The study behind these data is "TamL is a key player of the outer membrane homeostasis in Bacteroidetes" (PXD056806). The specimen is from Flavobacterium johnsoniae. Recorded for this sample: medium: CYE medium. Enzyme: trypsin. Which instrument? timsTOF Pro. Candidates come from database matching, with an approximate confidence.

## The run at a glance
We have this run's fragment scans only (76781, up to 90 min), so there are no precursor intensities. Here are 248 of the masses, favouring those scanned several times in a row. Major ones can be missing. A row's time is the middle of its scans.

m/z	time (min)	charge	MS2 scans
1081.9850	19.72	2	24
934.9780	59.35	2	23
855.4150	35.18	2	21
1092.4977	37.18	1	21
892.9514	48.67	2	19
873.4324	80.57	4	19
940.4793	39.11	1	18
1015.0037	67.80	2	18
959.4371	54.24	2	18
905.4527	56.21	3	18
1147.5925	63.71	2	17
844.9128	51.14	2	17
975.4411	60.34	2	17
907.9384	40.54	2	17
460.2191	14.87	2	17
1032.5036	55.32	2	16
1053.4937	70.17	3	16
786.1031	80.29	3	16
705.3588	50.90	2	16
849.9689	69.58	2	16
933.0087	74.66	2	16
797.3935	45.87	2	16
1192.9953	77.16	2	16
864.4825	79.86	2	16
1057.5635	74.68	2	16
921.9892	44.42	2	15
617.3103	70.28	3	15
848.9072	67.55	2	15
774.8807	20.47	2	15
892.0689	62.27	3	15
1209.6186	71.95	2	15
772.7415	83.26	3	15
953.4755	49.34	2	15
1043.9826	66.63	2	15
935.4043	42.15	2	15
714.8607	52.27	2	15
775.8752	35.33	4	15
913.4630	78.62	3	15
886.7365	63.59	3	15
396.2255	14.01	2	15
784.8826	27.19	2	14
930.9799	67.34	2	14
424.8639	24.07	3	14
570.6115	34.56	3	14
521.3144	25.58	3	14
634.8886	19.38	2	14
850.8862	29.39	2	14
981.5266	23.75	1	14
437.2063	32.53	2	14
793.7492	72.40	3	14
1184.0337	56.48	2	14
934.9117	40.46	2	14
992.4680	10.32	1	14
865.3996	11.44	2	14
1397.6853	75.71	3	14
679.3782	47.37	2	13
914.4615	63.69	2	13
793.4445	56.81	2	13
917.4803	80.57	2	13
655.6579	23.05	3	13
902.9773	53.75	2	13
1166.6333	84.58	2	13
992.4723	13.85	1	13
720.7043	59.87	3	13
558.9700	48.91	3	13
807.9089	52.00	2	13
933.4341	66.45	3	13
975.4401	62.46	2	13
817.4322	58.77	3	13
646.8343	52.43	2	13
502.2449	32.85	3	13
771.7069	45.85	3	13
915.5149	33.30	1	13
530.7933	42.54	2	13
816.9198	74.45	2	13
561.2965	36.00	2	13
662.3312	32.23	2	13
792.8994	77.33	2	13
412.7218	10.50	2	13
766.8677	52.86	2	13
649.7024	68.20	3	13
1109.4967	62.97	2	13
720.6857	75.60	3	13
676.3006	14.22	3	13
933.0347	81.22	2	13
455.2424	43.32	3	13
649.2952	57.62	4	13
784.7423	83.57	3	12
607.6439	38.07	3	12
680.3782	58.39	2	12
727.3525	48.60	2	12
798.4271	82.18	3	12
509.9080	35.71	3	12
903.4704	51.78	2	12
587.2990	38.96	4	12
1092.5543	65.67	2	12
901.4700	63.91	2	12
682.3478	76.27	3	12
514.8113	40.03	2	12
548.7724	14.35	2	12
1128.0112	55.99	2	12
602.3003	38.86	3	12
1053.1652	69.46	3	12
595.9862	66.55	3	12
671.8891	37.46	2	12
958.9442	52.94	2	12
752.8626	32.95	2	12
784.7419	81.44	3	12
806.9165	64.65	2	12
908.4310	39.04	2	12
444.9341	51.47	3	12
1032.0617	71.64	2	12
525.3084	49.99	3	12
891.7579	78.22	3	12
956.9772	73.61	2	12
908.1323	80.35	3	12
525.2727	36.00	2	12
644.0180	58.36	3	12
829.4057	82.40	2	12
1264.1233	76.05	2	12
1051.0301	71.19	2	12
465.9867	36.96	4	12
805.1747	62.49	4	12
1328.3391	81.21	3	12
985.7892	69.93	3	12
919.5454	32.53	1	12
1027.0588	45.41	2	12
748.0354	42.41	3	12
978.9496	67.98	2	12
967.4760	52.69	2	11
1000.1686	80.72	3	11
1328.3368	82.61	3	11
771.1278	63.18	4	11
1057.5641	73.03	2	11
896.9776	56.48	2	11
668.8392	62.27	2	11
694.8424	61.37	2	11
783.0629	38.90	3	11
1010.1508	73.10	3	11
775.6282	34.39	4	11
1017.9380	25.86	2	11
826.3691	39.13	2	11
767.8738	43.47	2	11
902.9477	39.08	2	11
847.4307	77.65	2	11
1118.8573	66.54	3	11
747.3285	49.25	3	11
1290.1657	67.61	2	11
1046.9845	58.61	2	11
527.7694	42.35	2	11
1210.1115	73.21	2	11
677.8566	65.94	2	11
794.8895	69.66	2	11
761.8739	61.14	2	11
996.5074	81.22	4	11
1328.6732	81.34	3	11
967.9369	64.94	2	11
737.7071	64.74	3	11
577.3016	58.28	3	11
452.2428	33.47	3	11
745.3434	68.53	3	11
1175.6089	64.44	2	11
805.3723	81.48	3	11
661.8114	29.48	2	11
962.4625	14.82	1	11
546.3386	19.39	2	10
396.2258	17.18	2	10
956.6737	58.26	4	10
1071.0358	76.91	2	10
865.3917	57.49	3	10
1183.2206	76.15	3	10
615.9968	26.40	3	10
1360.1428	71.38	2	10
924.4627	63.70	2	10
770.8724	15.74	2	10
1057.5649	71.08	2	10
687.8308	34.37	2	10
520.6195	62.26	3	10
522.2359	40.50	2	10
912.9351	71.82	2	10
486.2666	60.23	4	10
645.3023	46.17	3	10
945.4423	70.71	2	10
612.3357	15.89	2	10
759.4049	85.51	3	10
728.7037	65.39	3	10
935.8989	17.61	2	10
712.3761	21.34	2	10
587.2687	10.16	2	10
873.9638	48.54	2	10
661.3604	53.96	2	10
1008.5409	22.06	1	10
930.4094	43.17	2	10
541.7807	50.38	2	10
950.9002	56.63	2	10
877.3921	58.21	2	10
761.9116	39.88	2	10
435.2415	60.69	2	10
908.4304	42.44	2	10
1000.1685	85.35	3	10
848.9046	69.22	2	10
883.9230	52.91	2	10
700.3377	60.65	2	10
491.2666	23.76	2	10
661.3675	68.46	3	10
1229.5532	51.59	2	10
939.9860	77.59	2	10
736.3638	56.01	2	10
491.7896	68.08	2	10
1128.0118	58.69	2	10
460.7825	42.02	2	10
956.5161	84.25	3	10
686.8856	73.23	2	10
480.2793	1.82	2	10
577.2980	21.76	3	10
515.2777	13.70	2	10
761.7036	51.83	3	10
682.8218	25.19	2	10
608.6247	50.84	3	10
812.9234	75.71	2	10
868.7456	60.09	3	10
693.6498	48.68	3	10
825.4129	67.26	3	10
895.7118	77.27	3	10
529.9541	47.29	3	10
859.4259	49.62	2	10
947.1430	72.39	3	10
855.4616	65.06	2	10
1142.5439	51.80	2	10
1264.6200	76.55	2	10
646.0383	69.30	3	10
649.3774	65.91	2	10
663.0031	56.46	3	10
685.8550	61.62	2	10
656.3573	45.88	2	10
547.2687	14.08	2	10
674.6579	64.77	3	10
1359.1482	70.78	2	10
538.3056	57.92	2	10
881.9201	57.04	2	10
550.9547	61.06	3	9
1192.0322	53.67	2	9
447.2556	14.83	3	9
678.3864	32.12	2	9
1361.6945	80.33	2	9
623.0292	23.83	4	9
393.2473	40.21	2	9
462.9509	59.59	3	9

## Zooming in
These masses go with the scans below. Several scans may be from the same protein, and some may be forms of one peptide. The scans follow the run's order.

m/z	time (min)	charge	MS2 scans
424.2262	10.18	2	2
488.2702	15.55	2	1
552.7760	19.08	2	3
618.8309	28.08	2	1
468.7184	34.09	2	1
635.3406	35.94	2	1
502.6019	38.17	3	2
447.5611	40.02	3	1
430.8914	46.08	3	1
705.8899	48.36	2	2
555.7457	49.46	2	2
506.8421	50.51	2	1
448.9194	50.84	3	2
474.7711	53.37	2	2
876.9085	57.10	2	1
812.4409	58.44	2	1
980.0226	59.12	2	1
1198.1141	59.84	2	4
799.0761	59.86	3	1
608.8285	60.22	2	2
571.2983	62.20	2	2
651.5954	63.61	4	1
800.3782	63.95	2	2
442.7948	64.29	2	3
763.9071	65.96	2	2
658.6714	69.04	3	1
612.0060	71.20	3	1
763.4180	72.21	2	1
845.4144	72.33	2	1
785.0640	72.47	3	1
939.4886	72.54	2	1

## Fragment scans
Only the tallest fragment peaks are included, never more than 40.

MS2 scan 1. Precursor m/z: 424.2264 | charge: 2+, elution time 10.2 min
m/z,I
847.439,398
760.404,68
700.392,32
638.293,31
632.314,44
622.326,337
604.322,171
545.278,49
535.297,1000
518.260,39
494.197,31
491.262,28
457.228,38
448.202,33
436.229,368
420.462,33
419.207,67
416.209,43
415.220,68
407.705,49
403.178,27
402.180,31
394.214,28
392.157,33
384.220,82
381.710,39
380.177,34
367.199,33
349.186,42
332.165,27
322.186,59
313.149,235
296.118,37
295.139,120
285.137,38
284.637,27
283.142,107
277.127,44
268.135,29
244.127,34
Leading candidate: NTPVNFR (prob. 90%)
Peak annotations: 322.186 = y2, 436.229 = y3, 535.297 = y4, 367.199 = y6(2+), 313.149 = b3, 419.207 = y3-17, 295.139 = b3-18, 415.220 = parent-18(2+), 847.439 = parent

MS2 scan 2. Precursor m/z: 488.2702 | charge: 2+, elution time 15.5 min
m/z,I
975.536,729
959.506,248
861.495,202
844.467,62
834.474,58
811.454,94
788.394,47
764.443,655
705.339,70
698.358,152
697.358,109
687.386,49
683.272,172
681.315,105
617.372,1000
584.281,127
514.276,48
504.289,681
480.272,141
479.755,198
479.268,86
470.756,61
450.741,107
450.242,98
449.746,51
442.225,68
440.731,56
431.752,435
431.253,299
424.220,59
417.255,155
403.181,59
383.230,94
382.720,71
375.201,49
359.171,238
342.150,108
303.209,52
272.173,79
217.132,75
Leading candidate: NPFLSNKR (prob. 99%)
Peak annotations: 303.209 = y2, 417.255 = y3, 504.289 = y4, 617.372 = y5, 764.443 = y6, 382.720 = y6(2+), 861.495 = y7, 431.253 = y7(2+), 359.171 = b3, 844.467 = y7-17, 342.150 = b3-17, 479.268 = parent-18(2+), 479.755 = parent-17(2+), 975.536 = parent, 687.386 = int PFLSNK

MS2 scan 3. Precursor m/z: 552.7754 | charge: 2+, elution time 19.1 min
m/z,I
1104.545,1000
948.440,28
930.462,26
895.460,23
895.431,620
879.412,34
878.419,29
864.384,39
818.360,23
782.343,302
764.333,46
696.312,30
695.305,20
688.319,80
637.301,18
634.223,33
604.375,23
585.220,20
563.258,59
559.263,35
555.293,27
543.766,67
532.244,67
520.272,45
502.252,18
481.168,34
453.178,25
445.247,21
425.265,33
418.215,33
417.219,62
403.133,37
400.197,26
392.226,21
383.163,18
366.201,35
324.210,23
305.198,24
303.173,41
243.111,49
Leading candidate: no peptide assigned

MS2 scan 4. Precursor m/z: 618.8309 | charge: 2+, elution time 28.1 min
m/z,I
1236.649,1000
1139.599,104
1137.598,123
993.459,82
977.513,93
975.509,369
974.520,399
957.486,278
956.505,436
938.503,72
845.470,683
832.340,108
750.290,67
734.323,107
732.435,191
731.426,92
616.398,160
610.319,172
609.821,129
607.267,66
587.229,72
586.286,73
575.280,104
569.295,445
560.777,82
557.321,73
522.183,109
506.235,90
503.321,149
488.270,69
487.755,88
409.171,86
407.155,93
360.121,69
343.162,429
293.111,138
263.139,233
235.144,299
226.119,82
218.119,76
Leading candidate: VYENDIDKLK (prob. 99%)
Peak annotations: 503.321 = y4, 616.398 = y5, 731.426 = y6, 845.470 = y7, 974.520 = y8, 487.755 = y8(2+), 1137.598 = y9, 569.295 = y9(2+), 263.139 = b2, 734.323 = b6, 956.505 = y8-18, 957.486 = y8-17, 560.777 = y9-17(2+), 832.340 = b7-17, 235.144 = a2, 609.821 = parent-18(2+), 610.319 = parent-17(2+), 1236.649 = parent, 293.111 = int YE, 343.162 = int NDI, 407.155 = int YEN, 522.183 = int YEND

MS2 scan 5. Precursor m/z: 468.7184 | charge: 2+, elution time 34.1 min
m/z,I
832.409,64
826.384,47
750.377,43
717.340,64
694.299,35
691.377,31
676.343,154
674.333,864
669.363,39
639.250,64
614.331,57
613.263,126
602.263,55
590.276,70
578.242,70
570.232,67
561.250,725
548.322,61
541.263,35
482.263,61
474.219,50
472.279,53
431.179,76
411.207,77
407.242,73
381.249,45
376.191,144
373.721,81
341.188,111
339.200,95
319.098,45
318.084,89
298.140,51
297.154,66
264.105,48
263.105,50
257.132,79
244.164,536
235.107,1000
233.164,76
Leading candidate: DFLSDDPK (prob. 99%)
Peak annotations: 244.164 = y2, 474.219 = y4, 561.250 = y5, 674.333 = y6, 411.207 = y7(2+), 263.105 = b2, 376.191 = b3, 578.242 = b5, 341.188 = y3-18, 235.107 = a2, 431.179 = int LSDD

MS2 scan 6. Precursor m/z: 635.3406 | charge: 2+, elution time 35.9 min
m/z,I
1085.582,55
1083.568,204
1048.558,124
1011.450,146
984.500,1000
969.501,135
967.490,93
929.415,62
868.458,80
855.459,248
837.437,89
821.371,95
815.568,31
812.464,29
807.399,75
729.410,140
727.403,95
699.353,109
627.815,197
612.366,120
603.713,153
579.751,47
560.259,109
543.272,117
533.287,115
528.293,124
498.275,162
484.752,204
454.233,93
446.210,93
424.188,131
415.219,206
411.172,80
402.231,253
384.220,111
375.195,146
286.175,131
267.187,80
Leading candidate: SVVEQDPLPGTK (prob. 99%)
Peak annotations: 402.231 = y4, 612.366 = y6, 727.403 = y7, 855.459 = y8, 984.500 = y9, 1083.568 = y10, 286.175 = b3, 415.219 = b4, 543.272 = b5, 868.458 = b8, 384.220 = y4-18, 837.437 = y8-18, 967.490 = y9-17, 533.287 = y10-18(2+), 454.233 = int QDPL

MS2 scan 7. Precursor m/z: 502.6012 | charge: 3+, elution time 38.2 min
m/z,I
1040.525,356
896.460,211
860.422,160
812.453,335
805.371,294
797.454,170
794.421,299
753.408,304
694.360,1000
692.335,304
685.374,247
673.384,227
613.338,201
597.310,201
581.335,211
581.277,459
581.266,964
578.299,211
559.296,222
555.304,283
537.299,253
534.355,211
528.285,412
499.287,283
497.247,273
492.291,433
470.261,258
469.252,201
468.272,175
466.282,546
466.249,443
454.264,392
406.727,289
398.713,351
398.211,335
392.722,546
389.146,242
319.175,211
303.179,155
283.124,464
Leading candidate: SKLHFAQLDYQR (prob. 99%)
Peak annotations: 303.179 = y2, 466.249 = y3, 581.266 = y4, 694.360 = y5, 1040.525 = y8, 466.282 = b4, 613.338 = b5, 812.453 = b7, 406.727 = b7(2+), 805.371 = y6-17, 794.421 = b7-18, 398.211 = b7-17(2+), 454.264 = b8-18(2+), 753.408 = parent(2+)

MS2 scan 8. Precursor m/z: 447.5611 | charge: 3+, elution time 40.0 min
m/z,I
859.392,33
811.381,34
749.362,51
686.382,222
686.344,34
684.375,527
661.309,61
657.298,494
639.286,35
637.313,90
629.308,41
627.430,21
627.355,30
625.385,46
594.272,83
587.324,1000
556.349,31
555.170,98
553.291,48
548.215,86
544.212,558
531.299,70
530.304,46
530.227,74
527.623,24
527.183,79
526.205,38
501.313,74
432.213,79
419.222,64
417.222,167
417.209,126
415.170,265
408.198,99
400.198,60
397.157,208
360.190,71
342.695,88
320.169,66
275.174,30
Leading candidate: HNYEIPGIGGQR (prob. 99%)
Peak annotations: 417.222 = y4, 530.304 = y5, 587.324 = y6, 684.375 = y7, 342.695 = y7(2+), 415.170 = b3, 544.212 = b4, 657.298 = b5, 811.381 = b7, 400.198 = y4-17, 397.157 = b3-18, 526.205 = b4-18, 527.183 = b4-17, 639.286 = b5-18, 629.308 = a5

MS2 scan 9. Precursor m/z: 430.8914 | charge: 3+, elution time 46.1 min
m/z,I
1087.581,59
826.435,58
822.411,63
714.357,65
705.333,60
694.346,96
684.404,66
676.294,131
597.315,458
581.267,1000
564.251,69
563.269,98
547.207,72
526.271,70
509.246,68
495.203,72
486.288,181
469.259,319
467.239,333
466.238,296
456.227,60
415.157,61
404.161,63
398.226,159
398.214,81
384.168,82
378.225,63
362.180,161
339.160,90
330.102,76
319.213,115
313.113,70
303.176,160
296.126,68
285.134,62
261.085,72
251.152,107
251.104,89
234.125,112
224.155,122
Relative to scan 7, this peptide measures about 215.13 Da lighter. The peaks in common include scan 7's y2, y3, y4 and y5. Shifted by that mass: that scan's b4 to 251.152 (b2 here), b5 to 398.214 (b3 here), b7 to 597.315 (b5 here).
Leading candidate: LHFAQLDYQR (prob. 99%)
Peak annotations: 303.176 = y2, 466.238 = y3, 581.267 = y4, 694.346 = y5, 822.411 = y6, 251.152 = b2, 398.214 = b3, 469.259 = b4, 597.315 = b5, 564.251 = y4-17, 339.160 = y5-17(2+), 285.134 = int HF

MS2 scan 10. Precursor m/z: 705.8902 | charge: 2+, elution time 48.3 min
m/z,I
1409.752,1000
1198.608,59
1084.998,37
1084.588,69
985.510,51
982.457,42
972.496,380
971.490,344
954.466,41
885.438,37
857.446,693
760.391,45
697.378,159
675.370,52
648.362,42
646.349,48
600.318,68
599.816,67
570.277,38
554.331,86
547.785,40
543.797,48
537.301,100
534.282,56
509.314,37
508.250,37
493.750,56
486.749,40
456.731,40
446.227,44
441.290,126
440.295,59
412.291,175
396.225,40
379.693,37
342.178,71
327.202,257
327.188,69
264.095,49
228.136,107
Leading candidate: LVNINPNSLNANK (prob. 99%)
Peak annotations: 646.349 = y6, 760.391 = y7, 857.446 = y8, 971.490 = y9, 1084.588 = y10, 1198.608 = y11, 599.816 = y11(2+), 327.202 = b3, 440.295 = b4, 554.331 = b5, 954.466 = y9-17, 534.282 = y10-17(2+), 537.301 = b5-17, 412.291 = a4, 697.378 = parent-17(2+), 228.136 = int NI, 342.178 = int NIN, 600.318 = y11(2+)+i, 972.496 = y9+i

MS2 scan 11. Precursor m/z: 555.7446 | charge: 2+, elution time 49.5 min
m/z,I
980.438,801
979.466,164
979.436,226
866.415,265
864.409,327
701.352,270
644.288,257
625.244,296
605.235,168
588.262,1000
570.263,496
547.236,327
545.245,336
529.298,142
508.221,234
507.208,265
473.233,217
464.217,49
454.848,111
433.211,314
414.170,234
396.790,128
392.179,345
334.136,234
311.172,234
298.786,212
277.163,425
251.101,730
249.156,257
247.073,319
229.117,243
Leading candidate: MDYIDYYK (prob. 99%)
Peak annotations: 473.233 = y3, 588.262 = y4, 701.352 = y5, 864.409 = y6, 979.436 = y7, 247.073 = b2, 392.179 = int DYI, 507.208 = int DYID

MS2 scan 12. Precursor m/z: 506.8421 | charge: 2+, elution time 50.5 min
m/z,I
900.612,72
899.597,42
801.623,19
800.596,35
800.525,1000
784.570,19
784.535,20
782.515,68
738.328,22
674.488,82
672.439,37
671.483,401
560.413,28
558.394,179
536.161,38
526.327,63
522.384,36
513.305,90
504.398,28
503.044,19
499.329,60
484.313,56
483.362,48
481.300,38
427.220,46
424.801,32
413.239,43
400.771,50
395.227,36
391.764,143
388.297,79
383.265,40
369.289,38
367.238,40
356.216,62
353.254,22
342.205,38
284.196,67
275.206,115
Leading candidate: LVELGLIKK (prob. 90%); else IVELGLLKK (prob. 5%)
Leucine and isoleucine cannot be told apart here.
Peak annotations (first sequence): 275.206 = y2, 388.297 = y3, 558.394 = y5, 671.483 = y6, 800.525 = y7, 400.771 = y7(2+), 899.597 = y8, 342.205 = b3, 782.515 = y7-18, 391.764 = y7-18(2+), 284.196 = int LGL, 413.239 = int ELGL

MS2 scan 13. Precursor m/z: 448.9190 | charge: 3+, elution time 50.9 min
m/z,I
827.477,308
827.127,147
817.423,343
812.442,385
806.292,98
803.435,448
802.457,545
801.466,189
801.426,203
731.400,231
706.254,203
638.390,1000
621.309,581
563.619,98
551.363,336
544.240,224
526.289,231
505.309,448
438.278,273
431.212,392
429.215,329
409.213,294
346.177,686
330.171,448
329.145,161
Leading candidate: TIDTIYSIYKK (prob. 99%)
Peak annotations: 438.278 = y3, 551.363 = y4, 638.390 = y5, 801.466 = y6, 330.171 = b3, 431.212 = b4, 526.289 = b5-18

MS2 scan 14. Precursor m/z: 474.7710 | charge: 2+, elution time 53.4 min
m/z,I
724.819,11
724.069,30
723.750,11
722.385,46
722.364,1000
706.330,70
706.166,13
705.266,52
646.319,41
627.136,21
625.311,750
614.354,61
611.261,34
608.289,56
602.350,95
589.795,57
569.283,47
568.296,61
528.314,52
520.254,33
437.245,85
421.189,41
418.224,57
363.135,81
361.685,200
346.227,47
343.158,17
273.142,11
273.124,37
Leading candidate: LLPGMYVR (prob. 99%)
Peak annotations: 437.245 = y3, 568.296 = y4, 625.311 = y5, 722.364 = y6, 361.685 = y6(2+), 418.224 = y7(2+), 608.289 = y5-17

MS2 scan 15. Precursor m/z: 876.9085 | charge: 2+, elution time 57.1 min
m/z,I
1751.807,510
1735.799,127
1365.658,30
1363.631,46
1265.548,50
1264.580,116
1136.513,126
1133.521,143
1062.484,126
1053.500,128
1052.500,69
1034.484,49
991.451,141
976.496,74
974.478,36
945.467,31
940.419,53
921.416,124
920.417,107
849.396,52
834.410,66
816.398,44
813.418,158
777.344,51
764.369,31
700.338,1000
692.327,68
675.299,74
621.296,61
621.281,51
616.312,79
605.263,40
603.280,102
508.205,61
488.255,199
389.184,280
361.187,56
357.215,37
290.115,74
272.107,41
Leading candidate: no reliable match

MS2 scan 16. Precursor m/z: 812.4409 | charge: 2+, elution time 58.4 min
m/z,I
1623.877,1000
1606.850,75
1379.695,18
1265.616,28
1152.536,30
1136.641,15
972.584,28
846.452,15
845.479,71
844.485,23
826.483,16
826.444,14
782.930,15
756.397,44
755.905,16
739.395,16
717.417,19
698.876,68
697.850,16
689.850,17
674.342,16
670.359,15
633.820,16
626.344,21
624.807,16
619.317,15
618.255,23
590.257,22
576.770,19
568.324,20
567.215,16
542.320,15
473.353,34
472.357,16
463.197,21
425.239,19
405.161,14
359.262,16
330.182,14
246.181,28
Leading candidate: LNFNYKQEDLIVK (prob. 99%)
Peak annotations: 246.181 = y2, 359.262 = y3, 472.357 = y4, 844.485 = y7, 972.584 = y8, 568.324 = y9(2+), 698.876 = y11(2+), 755.905 = y12(2+), 1152.536 = b9, 576.770 = b9(2+), 1265.616 = b10, 689.850 = b11(2+), 739.395 = b12(2+), 826.483 = y7-18, 1379.695 = y11-17, 624.807 = b10-17(2+), 1623.877 = parent

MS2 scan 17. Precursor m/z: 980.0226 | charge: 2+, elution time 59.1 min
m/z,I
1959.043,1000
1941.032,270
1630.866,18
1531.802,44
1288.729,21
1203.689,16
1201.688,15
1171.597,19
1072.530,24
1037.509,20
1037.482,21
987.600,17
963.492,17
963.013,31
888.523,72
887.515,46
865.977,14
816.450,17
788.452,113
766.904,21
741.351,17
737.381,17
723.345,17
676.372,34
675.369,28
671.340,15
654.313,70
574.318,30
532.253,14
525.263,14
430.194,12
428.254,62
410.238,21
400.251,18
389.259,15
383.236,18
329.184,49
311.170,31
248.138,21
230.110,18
Leading candidate: QTVVNESNTVVLTDAQLK (prob. 99%)
Peak annotations: 574.318 = y5, 675.369 = y6, 788.452 = y7, 887.515 = y8, 1201.688 = y11, 1288.729 = y12, 1531.802 = y14, 1630.866 = y15, 230.110 = b2, 329.184 = b3, 428.254 = b4, 671.340 = b6, 1072.530 = b10, 1171.597 = b11, 311.170 = b3-18, 410.238 = b4-18, 525.263 = b5-17, 654.313 = b6-17, 741.351 = b7-17, 1959.043 = parent, 430.194 = int VNES

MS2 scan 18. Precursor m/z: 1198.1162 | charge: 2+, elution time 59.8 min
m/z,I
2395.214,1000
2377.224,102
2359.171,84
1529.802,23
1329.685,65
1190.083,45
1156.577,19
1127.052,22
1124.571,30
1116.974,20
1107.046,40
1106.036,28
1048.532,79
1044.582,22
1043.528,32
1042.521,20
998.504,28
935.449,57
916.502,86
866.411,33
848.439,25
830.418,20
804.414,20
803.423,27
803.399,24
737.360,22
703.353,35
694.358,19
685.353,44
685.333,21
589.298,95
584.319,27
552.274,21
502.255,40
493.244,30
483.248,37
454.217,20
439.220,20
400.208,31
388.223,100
Leading candidate: ALQSTTTYSIGNNQLTLSNPSGK (prob. 99%)
Peak annotations: 388.223 = y4, 502.255 = y5, 589.298 = y6, 803.423 = y8, 916.502 = y9, 1044.582 = y10, 1329.685 = y13, 1529.802 = y15, 998.504 = y19(2+), 1106.036 = y21(2+), 703.353 = b7, 866.411 = b8, 483.248 = b5-18, 685.353 = b7-18, 935.449 = b9-18, 1048.532 = b10-18, 2395.214 = parent

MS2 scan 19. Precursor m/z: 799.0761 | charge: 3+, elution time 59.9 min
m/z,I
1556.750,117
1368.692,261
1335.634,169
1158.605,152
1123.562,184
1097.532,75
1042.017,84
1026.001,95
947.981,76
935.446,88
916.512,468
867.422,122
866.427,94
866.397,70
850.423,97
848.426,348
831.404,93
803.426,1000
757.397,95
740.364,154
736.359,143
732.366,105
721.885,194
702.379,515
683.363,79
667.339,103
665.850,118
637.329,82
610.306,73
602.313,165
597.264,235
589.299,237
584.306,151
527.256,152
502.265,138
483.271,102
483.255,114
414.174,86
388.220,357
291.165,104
Same neutral mass as scan 18, in a different charge state and at about the same time. The peaks in common include that scan's b8, y4, y5, y6, y8 and y9.
Leading candidate: ALQSTTTYSIGNNQLTLSNPSGK (prob. 99%)
Peak annotations: 291.165 = y3, 388.220 = y4, 502.265 = y5, 589.299 = y6, 702.379 = y7, 803.426 = y8, 916.512 = y9, 1158.605 = y11, 721.885 = y14(2+), 947.981 = y18(2+), 1042.017 = y20(2+), 602.313 = b6, 866.427 = b8, 1123.562 = b11, 1097.532 = y21-17(2+), 483.255 = b5-18, 584.306 = b6-18, 848.426 = b8-18, 935.446 = b9-18, 414.174 = int GNNQ

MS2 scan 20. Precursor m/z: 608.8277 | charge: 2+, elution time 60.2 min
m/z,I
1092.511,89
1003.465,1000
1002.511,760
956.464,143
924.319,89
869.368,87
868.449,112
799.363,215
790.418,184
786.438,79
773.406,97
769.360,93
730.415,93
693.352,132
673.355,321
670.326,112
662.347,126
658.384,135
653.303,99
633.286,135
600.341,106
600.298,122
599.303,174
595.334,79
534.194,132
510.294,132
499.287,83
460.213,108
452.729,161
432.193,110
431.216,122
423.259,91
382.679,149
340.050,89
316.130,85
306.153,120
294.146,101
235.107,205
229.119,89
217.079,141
Relative to scan 13, this peptide measures about 128.09 Da lighter. Recurring here: scan 13's b4. Moved by the same mass: scan 13's y4 to 423.259 (y3 here), y5 to 510.294 (y4 here), y6 to 673.355 (y5 here).
Leading candidate: TIDTIYSIYK (prob. 99%)
Peak annotations: 423.259 = y3, 510.294 = y4, 673.355 = y5, 786.438 = y6, 1002.511 = y8, 431.216 = b4

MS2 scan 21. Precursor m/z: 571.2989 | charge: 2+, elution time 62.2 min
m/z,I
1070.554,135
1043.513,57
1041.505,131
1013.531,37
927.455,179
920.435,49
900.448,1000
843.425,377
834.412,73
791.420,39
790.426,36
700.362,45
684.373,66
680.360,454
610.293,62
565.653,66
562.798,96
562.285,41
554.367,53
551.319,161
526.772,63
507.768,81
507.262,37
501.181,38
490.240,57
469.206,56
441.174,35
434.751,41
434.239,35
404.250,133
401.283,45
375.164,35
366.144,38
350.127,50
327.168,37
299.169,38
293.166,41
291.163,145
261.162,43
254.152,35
Leading candidate: AGLGYEFLSGK (prob. 99%)
Peak annotations: 291.163 = y3, 404.250 = y4, 551.319 = y5, 680.360 = y6, 843.425 = y7, 900.448 = y8, 1013.531 = y9, 1070.554 = y10, 299.169 = b4, 526.772 = y10-18(2+), 261.162 = int FL

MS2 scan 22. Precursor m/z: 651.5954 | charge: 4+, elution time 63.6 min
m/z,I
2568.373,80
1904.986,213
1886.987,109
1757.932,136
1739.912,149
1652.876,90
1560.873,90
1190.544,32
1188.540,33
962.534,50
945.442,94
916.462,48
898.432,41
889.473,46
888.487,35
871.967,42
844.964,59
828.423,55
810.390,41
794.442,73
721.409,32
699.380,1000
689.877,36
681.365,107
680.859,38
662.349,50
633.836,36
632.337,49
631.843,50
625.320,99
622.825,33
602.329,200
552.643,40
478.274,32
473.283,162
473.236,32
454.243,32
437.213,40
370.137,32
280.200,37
Leading candidate: EGNSILRPIHYPPITSEPENAIR (prob. 90%)
Peak annotations: 473.283 = y4, 602.329 = y5, 699.380 = y6, 828.423 = y7, 662.349 = y12(2+), 794.442 = b14(2+), 844.964 = b15(2+), 888.487 = b16(2+), 1904.986 = b17, 681.365 = y6-18, 898.432 = y8-17, 370.137 = b4-18, 962.534 = b9-18, 631.843 = b11-18(2+), 632.337 = b11-17(2+), 680.859 = b12-17(2+), 1757.932 = b16-18, 1886.987 = b17-18, 625.320 = int PPITSE

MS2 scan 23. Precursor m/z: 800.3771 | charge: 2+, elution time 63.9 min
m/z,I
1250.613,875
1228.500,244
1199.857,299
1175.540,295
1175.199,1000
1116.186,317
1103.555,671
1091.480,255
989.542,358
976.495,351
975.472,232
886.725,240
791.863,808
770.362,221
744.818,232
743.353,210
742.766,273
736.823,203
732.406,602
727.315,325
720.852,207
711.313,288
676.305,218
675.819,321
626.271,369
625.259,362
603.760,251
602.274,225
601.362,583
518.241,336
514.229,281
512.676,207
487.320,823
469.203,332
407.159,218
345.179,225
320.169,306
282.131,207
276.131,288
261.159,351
Leading candidate: YADFQNEMNLINK (prob. 99%)
Peak annotations: 261.159 = y2, 487.320 = y4, 601.362 = y5, 732.406 = y6, 1103.555 = y9, 1250.613 = y10, 625.259 = b5, 791.863 = parent-17(2+)

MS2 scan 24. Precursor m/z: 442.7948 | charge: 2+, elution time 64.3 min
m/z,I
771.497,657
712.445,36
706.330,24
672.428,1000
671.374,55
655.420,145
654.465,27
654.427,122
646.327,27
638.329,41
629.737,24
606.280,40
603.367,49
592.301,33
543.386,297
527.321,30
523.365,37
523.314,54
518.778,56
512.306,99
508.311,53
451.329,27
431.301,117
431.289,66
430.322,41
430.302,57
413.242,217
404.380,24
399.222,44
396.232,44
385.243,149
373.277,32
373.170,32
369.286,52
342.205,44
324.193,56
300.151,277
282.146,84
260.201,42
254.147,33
Compared with scan 12, the neutral mass is about 128.09 Da lighter. The peaks in common include scan 12's b3. Shifted by that mass: scan 12's y3 to 260.201 (y2 here), y5 to 430.302 (y4 here), y6 to 543.386 (y5 here), y7 to 672.428 (y6 here), y8 to 771.497 (y7 here).
Leading candidate: LVELGLIK (prob. 90%); else IVELGLLK (prob. 5%)
Leucine and isoleucine cannot be told apart here.
Peak annotations (first sequence): 260.201 = y2, 373.277 = y3, 430.302 = y4, 543.386 = y5, 672.428 = y6, 771.497 = y7, 342.205 = b3, 512.306 = b5, 654.427 = y6-18, 324.193 = b3-18, 399.222 = int VELG, 413.242 = int ELGL

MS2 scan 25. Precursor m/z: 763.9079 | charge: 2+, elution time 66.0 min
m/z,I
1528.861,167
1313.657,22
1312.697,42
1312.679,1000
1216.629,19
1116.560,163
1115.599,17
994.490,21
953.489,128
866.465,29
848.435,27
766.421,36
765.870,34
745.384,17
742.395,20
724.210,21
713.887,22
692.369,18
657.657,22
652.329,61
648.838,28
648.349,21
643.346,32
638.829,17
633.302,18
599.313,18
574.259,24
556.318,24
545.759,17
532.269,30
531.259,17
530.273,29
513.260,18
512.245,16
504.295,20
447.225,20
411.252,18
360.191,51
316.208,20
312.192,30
Leading candidate: TIPVYSTIN(+0.98)GFVSK (prob. 80%)
Peak annotations: 652.329 = y6, 866.465 = y8, 953.489 = y9, 1116.560 = y10, 1312.679 = y12, 312.192 = b3, 411.252 = b4, 599.313 = y11-18(2+), 556.318 = b5-18, 643.346 = b6-18, 360.191 = int PVY, 447.225 = int PVYS

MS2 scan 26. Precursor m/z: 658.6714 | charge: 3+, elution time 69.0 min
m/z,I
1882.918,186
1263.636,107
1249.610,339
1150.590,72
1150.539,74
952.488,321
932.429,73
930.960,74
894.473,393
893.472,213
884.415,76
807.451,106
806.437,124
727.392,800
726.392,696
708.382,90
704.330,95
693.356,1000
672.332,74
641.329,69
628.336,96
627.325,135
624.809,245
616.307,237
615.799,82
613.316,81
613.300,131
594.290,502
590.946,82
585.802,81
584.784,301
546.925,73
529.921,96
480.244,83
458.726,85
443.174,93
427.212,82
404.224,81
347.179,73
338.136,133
Leading candidate: ISFAHAVPEESIVNFEGK (prob. 99%)
Peak annotations: 480.244 = y4, 594.290 = y5, 693.356 = y6, 347.179 = y6(2+), 806.437 = y7, 893.472 = y8, 624.809 = y11(2+), 930.960 = y17(2+), 627.325 = b6, 726.392 = b7, 952.488 = b9, 584.784 = b11(2+), 641.329 = b12(2+), 615.799 = y11-18(2+), 708.382 = b7-18, 1263.636 = b12-18, 443.174 = int PEES

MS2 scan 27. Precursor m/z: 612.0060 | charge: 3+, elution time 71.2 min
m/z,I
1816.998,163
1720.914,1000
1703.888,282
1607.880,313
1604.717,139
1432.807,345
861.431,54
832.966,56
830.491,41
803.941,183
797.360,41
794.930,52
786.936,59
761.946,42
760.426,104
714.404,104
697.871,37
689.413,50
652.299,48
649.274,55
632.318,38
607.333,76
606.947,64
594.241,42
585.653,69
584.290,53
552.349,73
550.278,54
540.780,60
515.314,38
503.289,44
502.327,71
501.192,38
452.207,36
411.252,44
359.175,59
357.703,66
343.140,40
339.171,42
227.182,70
Leading candidate: INSSGFSSVKIPDLIEK (prob. 90%)
Peak annotations: 502.327 = y4, 714.404 = y6, 357.703 = y6(2+), 1432.807 = y13, 760.426 = y14(2+), 803.941 = y15(2+), 1720.914 = y16, 794.930 = y15-18(2+), 1703.888 = y16-17

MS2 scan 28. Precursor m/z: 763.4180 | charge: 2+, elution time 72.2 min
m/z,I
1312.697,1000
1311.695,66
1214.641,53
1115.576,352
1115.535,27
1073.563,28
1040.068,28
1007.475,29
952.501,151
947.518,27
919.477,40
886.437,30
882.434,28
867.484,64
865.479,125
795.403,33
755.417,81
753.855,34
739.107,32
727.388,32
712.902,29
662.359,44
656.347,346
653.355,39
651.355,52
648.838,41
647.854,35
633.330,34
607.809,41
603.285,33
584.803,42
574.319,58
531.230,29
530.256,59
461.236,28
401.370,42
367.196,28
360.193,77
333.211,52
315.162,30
Leading candidate: TIPVYSTINGFVSK (prob. 99%)
Peak annotations: 333.211 = y3, 651.355 = y6, 865.479 = y8, 952.501 = y9, 1115.576 = y10, 1214.641 = y11, 1311.695 = y12, 656.347 = y12(2+), 712.902 = y13(2+), 574.319 = b5, 633.330 = y6-18, 360.193 = int PVY

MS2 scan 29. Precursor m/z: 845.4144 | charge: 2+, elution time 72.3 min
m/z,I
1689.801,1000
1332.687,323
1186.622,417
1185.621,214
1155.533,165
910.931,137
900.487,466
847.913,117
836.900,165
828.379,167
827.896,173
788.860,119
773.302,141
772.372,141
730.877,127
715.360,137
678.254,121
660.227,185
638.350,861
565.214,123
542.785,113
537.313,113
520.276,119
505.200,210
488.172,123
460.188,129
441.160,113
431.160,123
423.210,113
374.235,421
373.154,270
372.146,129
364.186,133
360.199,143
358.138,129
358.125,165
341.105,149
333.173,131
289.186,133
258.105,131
Leading candidate: DNQFGDLYVTYNLK (prob. 99%)
Peak annotations: 374.235 = y3, 537.313 = y4, 638.350 = y5, 900.487 = y7, 1185.621 = y10, 1332.687 = y11, 730.877 = y12(2+), 358.138 = b3, 505.200 = b4, 520.276 = y4-17, 341.105 = b3-17, 488.172 = b4-17, 660.227 = b6-17, 773.302 = b7-17, 836.900 = parent-17(2+), 364.186 = int YVT

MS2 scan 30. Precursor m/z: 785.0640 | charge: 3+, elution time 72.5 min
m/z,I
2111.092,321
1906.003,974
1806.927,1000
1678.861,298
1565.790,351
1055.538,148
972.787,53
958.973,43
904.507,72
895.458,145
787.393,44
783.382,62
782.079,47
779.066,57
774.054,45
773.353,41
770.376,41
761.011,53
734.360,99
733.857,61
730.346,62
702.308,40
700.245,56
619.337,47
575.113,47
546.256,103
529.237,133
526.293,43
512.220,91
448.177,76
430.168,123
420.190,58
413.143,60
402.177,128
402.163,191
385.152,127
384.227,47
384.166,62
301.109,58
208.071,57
Leading candidate: ENGFVQIVNDADFTDKNIVSK (prob. 99%)
Peak annotations: 904.507 = y8, 526.293 = y9(2+), 619.337 = y11(2+), 733.857 = y13(2+), 1565.790 = y14, 783.382 = y14(2+), 1678.861 = y15, 1806.927 = y16, 1906.003 = y17, 1055.538 = y19(2+), 301.109 = b3, 448.177 = b4, 895.458 = y16-17(2+), 430.168 = b4-18, 529.237 = b5-18, 770.376 = b7-18, 420.190 = a4, 779.066 = parent-18(3+), 734.360 = y13(2+)+i

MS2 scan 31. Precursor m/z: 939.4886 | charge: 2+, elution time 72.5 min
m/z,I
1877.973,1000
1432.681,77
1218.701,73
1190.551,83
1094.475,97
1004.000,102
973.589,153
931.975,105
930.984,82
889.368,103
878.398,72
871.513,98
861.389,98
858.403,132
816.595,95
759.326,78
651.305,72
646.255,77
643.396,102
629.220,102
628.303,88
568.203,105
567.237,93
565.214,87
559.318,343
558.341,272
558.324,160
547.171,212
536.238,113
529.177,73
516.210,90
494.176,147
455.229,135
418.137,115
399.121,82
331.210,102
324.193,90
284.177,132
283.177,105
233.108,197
Leading candidate: MGNDEIVFTSLIPGKEK (prob. 90%)
Peak annotations: 558.324 = y5, 871.513 = y8, 1218.701 = y11, 418.137 = b4, 547.171 = b5, 759.326 = b7, 1094.475 = b10, 529.177 = b5-18, 889.368 = b8-17, 1190.551 = b11-17, 930.984 = parent-17(2+)

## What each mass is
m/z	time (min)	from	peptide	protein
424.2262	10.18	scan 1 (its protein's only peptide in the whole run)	NTPVNFR	Outer membrane protein beta-barrel domain-containing protein (A0A1J7CI25) (rests on one peptide)
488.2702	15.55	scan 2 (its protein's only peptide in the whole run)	NPFLSNKR	Uncharacterized membrane protein, YccA/Bax inhibitor family (A0A1M5H6U9) (rests on one peptide)
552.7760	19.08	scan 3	unknown	-
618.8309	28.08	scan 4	VYENDIDKLK	Membrane fusion protein, cobalt-zinc-cadmium efflux system (A0A1M6Y228)
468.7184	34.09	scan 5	DFLSDDPK	2OG-Fe(II) oxygenase (A5FG14)
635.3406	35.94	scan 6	SVVEQDPLPGTK	PASTA domain-containing protein (A0A1M5M3Z6)
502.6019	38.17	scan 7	SKLHFAQLDYQR	Membrane fusion protein, cobalt-zinc-cadmium efflux system (A0A1M6Y228)
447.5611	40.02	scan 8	HNYEIPGIGGQR	2OG-Fe(II) oxygenase (A5FG14)
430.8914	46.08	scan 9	LHFAQLDYQR	Membrane fusion protein, cobalt-zinc-cadmium efflux system (A0A1M6Y228)
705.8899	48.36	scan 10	LVNINPNSLNANK	Membrane fusion protein, cobalt-zinc-cadmium efflux system (A0A1M6Y228)
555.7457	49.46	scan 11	MDYIDYYK	Chaperone DnaJ domain protein (A5FHB1)
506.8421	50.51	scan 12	LVELGLIKK	2OG-Fe(II) oxygenase (A5FG14)
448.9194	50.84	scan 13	TIDTIYSIYKK	N-acetylmuramoyl-L-alanine amidase (A0A1M5JGJ9)
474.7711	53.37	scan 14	LLPGMYVR	Membrane fusion protein, cobalt-zinc-cadmium efflux system (A0A1M6Y228)
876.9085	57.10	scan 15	unknown	-
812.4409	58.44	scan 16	LNFNYKQEDLIVK	Alginate export (A0A1M5ILD4)
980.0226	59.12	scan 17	QTVVNESNTVVLTDAQLK	Membrane fusion protein, cobalt-zinc-cadmium efflux system (A0A1M6Y228)
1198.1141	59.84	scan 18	ALQSTTTYSIGNNQLTLSNPSGK	DUF306 domain-containing protein (A5FB06)
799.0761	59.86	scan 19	ALQSTTTYSIGNNQLTLSNPSGK	DUF306 domain-containing protein (A5FB06)
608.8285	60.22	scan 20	TIDTIYSIYK	N-acetylmuramoyl-L-alanine amidase (A0A1M5JGJ9)
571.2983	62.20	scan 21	AGLGYEFLSGK	Alginate export (A0A1M5ILD4)
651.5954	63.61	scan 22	EGNSILRPIHYPPITSEPENAIR	2OG-Fe(II) oxygenase (A5FG14)
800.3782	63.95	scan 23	YADFQNEMNLINK	Anaerobic ribonucleoside-triphosphate reductase (A5FCK4)
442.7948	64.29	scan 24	LVELGLIK	2OG-Fe(II) oxygenase (A5FG14)
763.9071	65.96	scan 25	TIPVYSTIN(+0.98)GFVSK (uncertain)	Membrane fusion protein, cobalt-zinc-cadmium efflux system (A0A1M6Y228), if the peptide is right
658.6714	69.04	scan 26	ISFAHAVPEESIVNFEGK	Membrane fusion protein, cobalt-zinc-cadmium efflux system (A0A1M6Y228)
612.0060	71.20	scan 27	INSSGFSSVKIPDLIEK	PASTA domain-containing protein (A0A1M5M3Z6)
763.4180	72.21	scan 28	TIPVYSTINGFVSK	Membrane fusion protein, cobalt-zinc-cadmium efflux system (A0A1M6Y228)
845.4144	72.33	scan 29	DNQFGDLYVTYNLK	Chaperone DnaJ domain protein (A5FHB1)
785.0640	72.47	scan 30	ENGFVQIVNDADFTDKNIVSK	Membrane fusion protein, cobalt-zinc-cadmium efflux system (A0A1M6Y228)
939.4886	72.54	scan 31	MGNDEIVFTSLIPGKEK	DUF306 domain-containing protein (A5FB06)

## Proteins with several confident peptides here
- Scans 4, 7, 9, 10, 14, 17, 26, 28 and 30: 9 peptides of Membrane fusion protein, cobalt-zinc-cadmium efflux system (SAMN05444388_1254, A0A1M6Y228). These scans cover residues 39-56, 103-110, 135-146, 184-196, 200-213, 243-252, 313-330 and 353-373 of its 389 residues. Scan 25 may belong here too.
- Scans 5, 8, 12, 22 and 24: 5 peptides of 2OG-Fe(II) oxygenase (Fjoh_2839, A5FG14). These scans cover residues 11-18, 68-79, 168-190 and 308-316 of its 316 residues.
- Scans 6 and 27: 2 peptides of PASTA domain-containing protein (SAMN05444388_10429, A0A1M5M3Z6). These scans cover residues 84-95 and 106-122 of its 205 residues.
- Scans 11 and 29: 2 peptides of Chaperone DnaJ domain protein (Fjoh_2374, A5FHB1). These scans cover residues 1-8 and 270-283 of its 306 residues.
- Scans 13 and 20: 2 peptides of N-acetylmuramoyl-L-alanine amidase (SAMN05444388_102522, A0A1M5JGJ9). These scans cover residues 288-298 of its 301 residues.
- Scans 16 and 21: 2 peptides of Alginate export (SAMN05444388_102158, A0A1M5ILD4). These scans cover residues 59-71 and 267-277 of its 419 residues.
- Scans 18, 19 and 31: 2 peptides of DUF306 domain-containing protein (Fjoh_4623, A5FB06). These scans cover residues 55-71 and 227-249 of its 257 residues.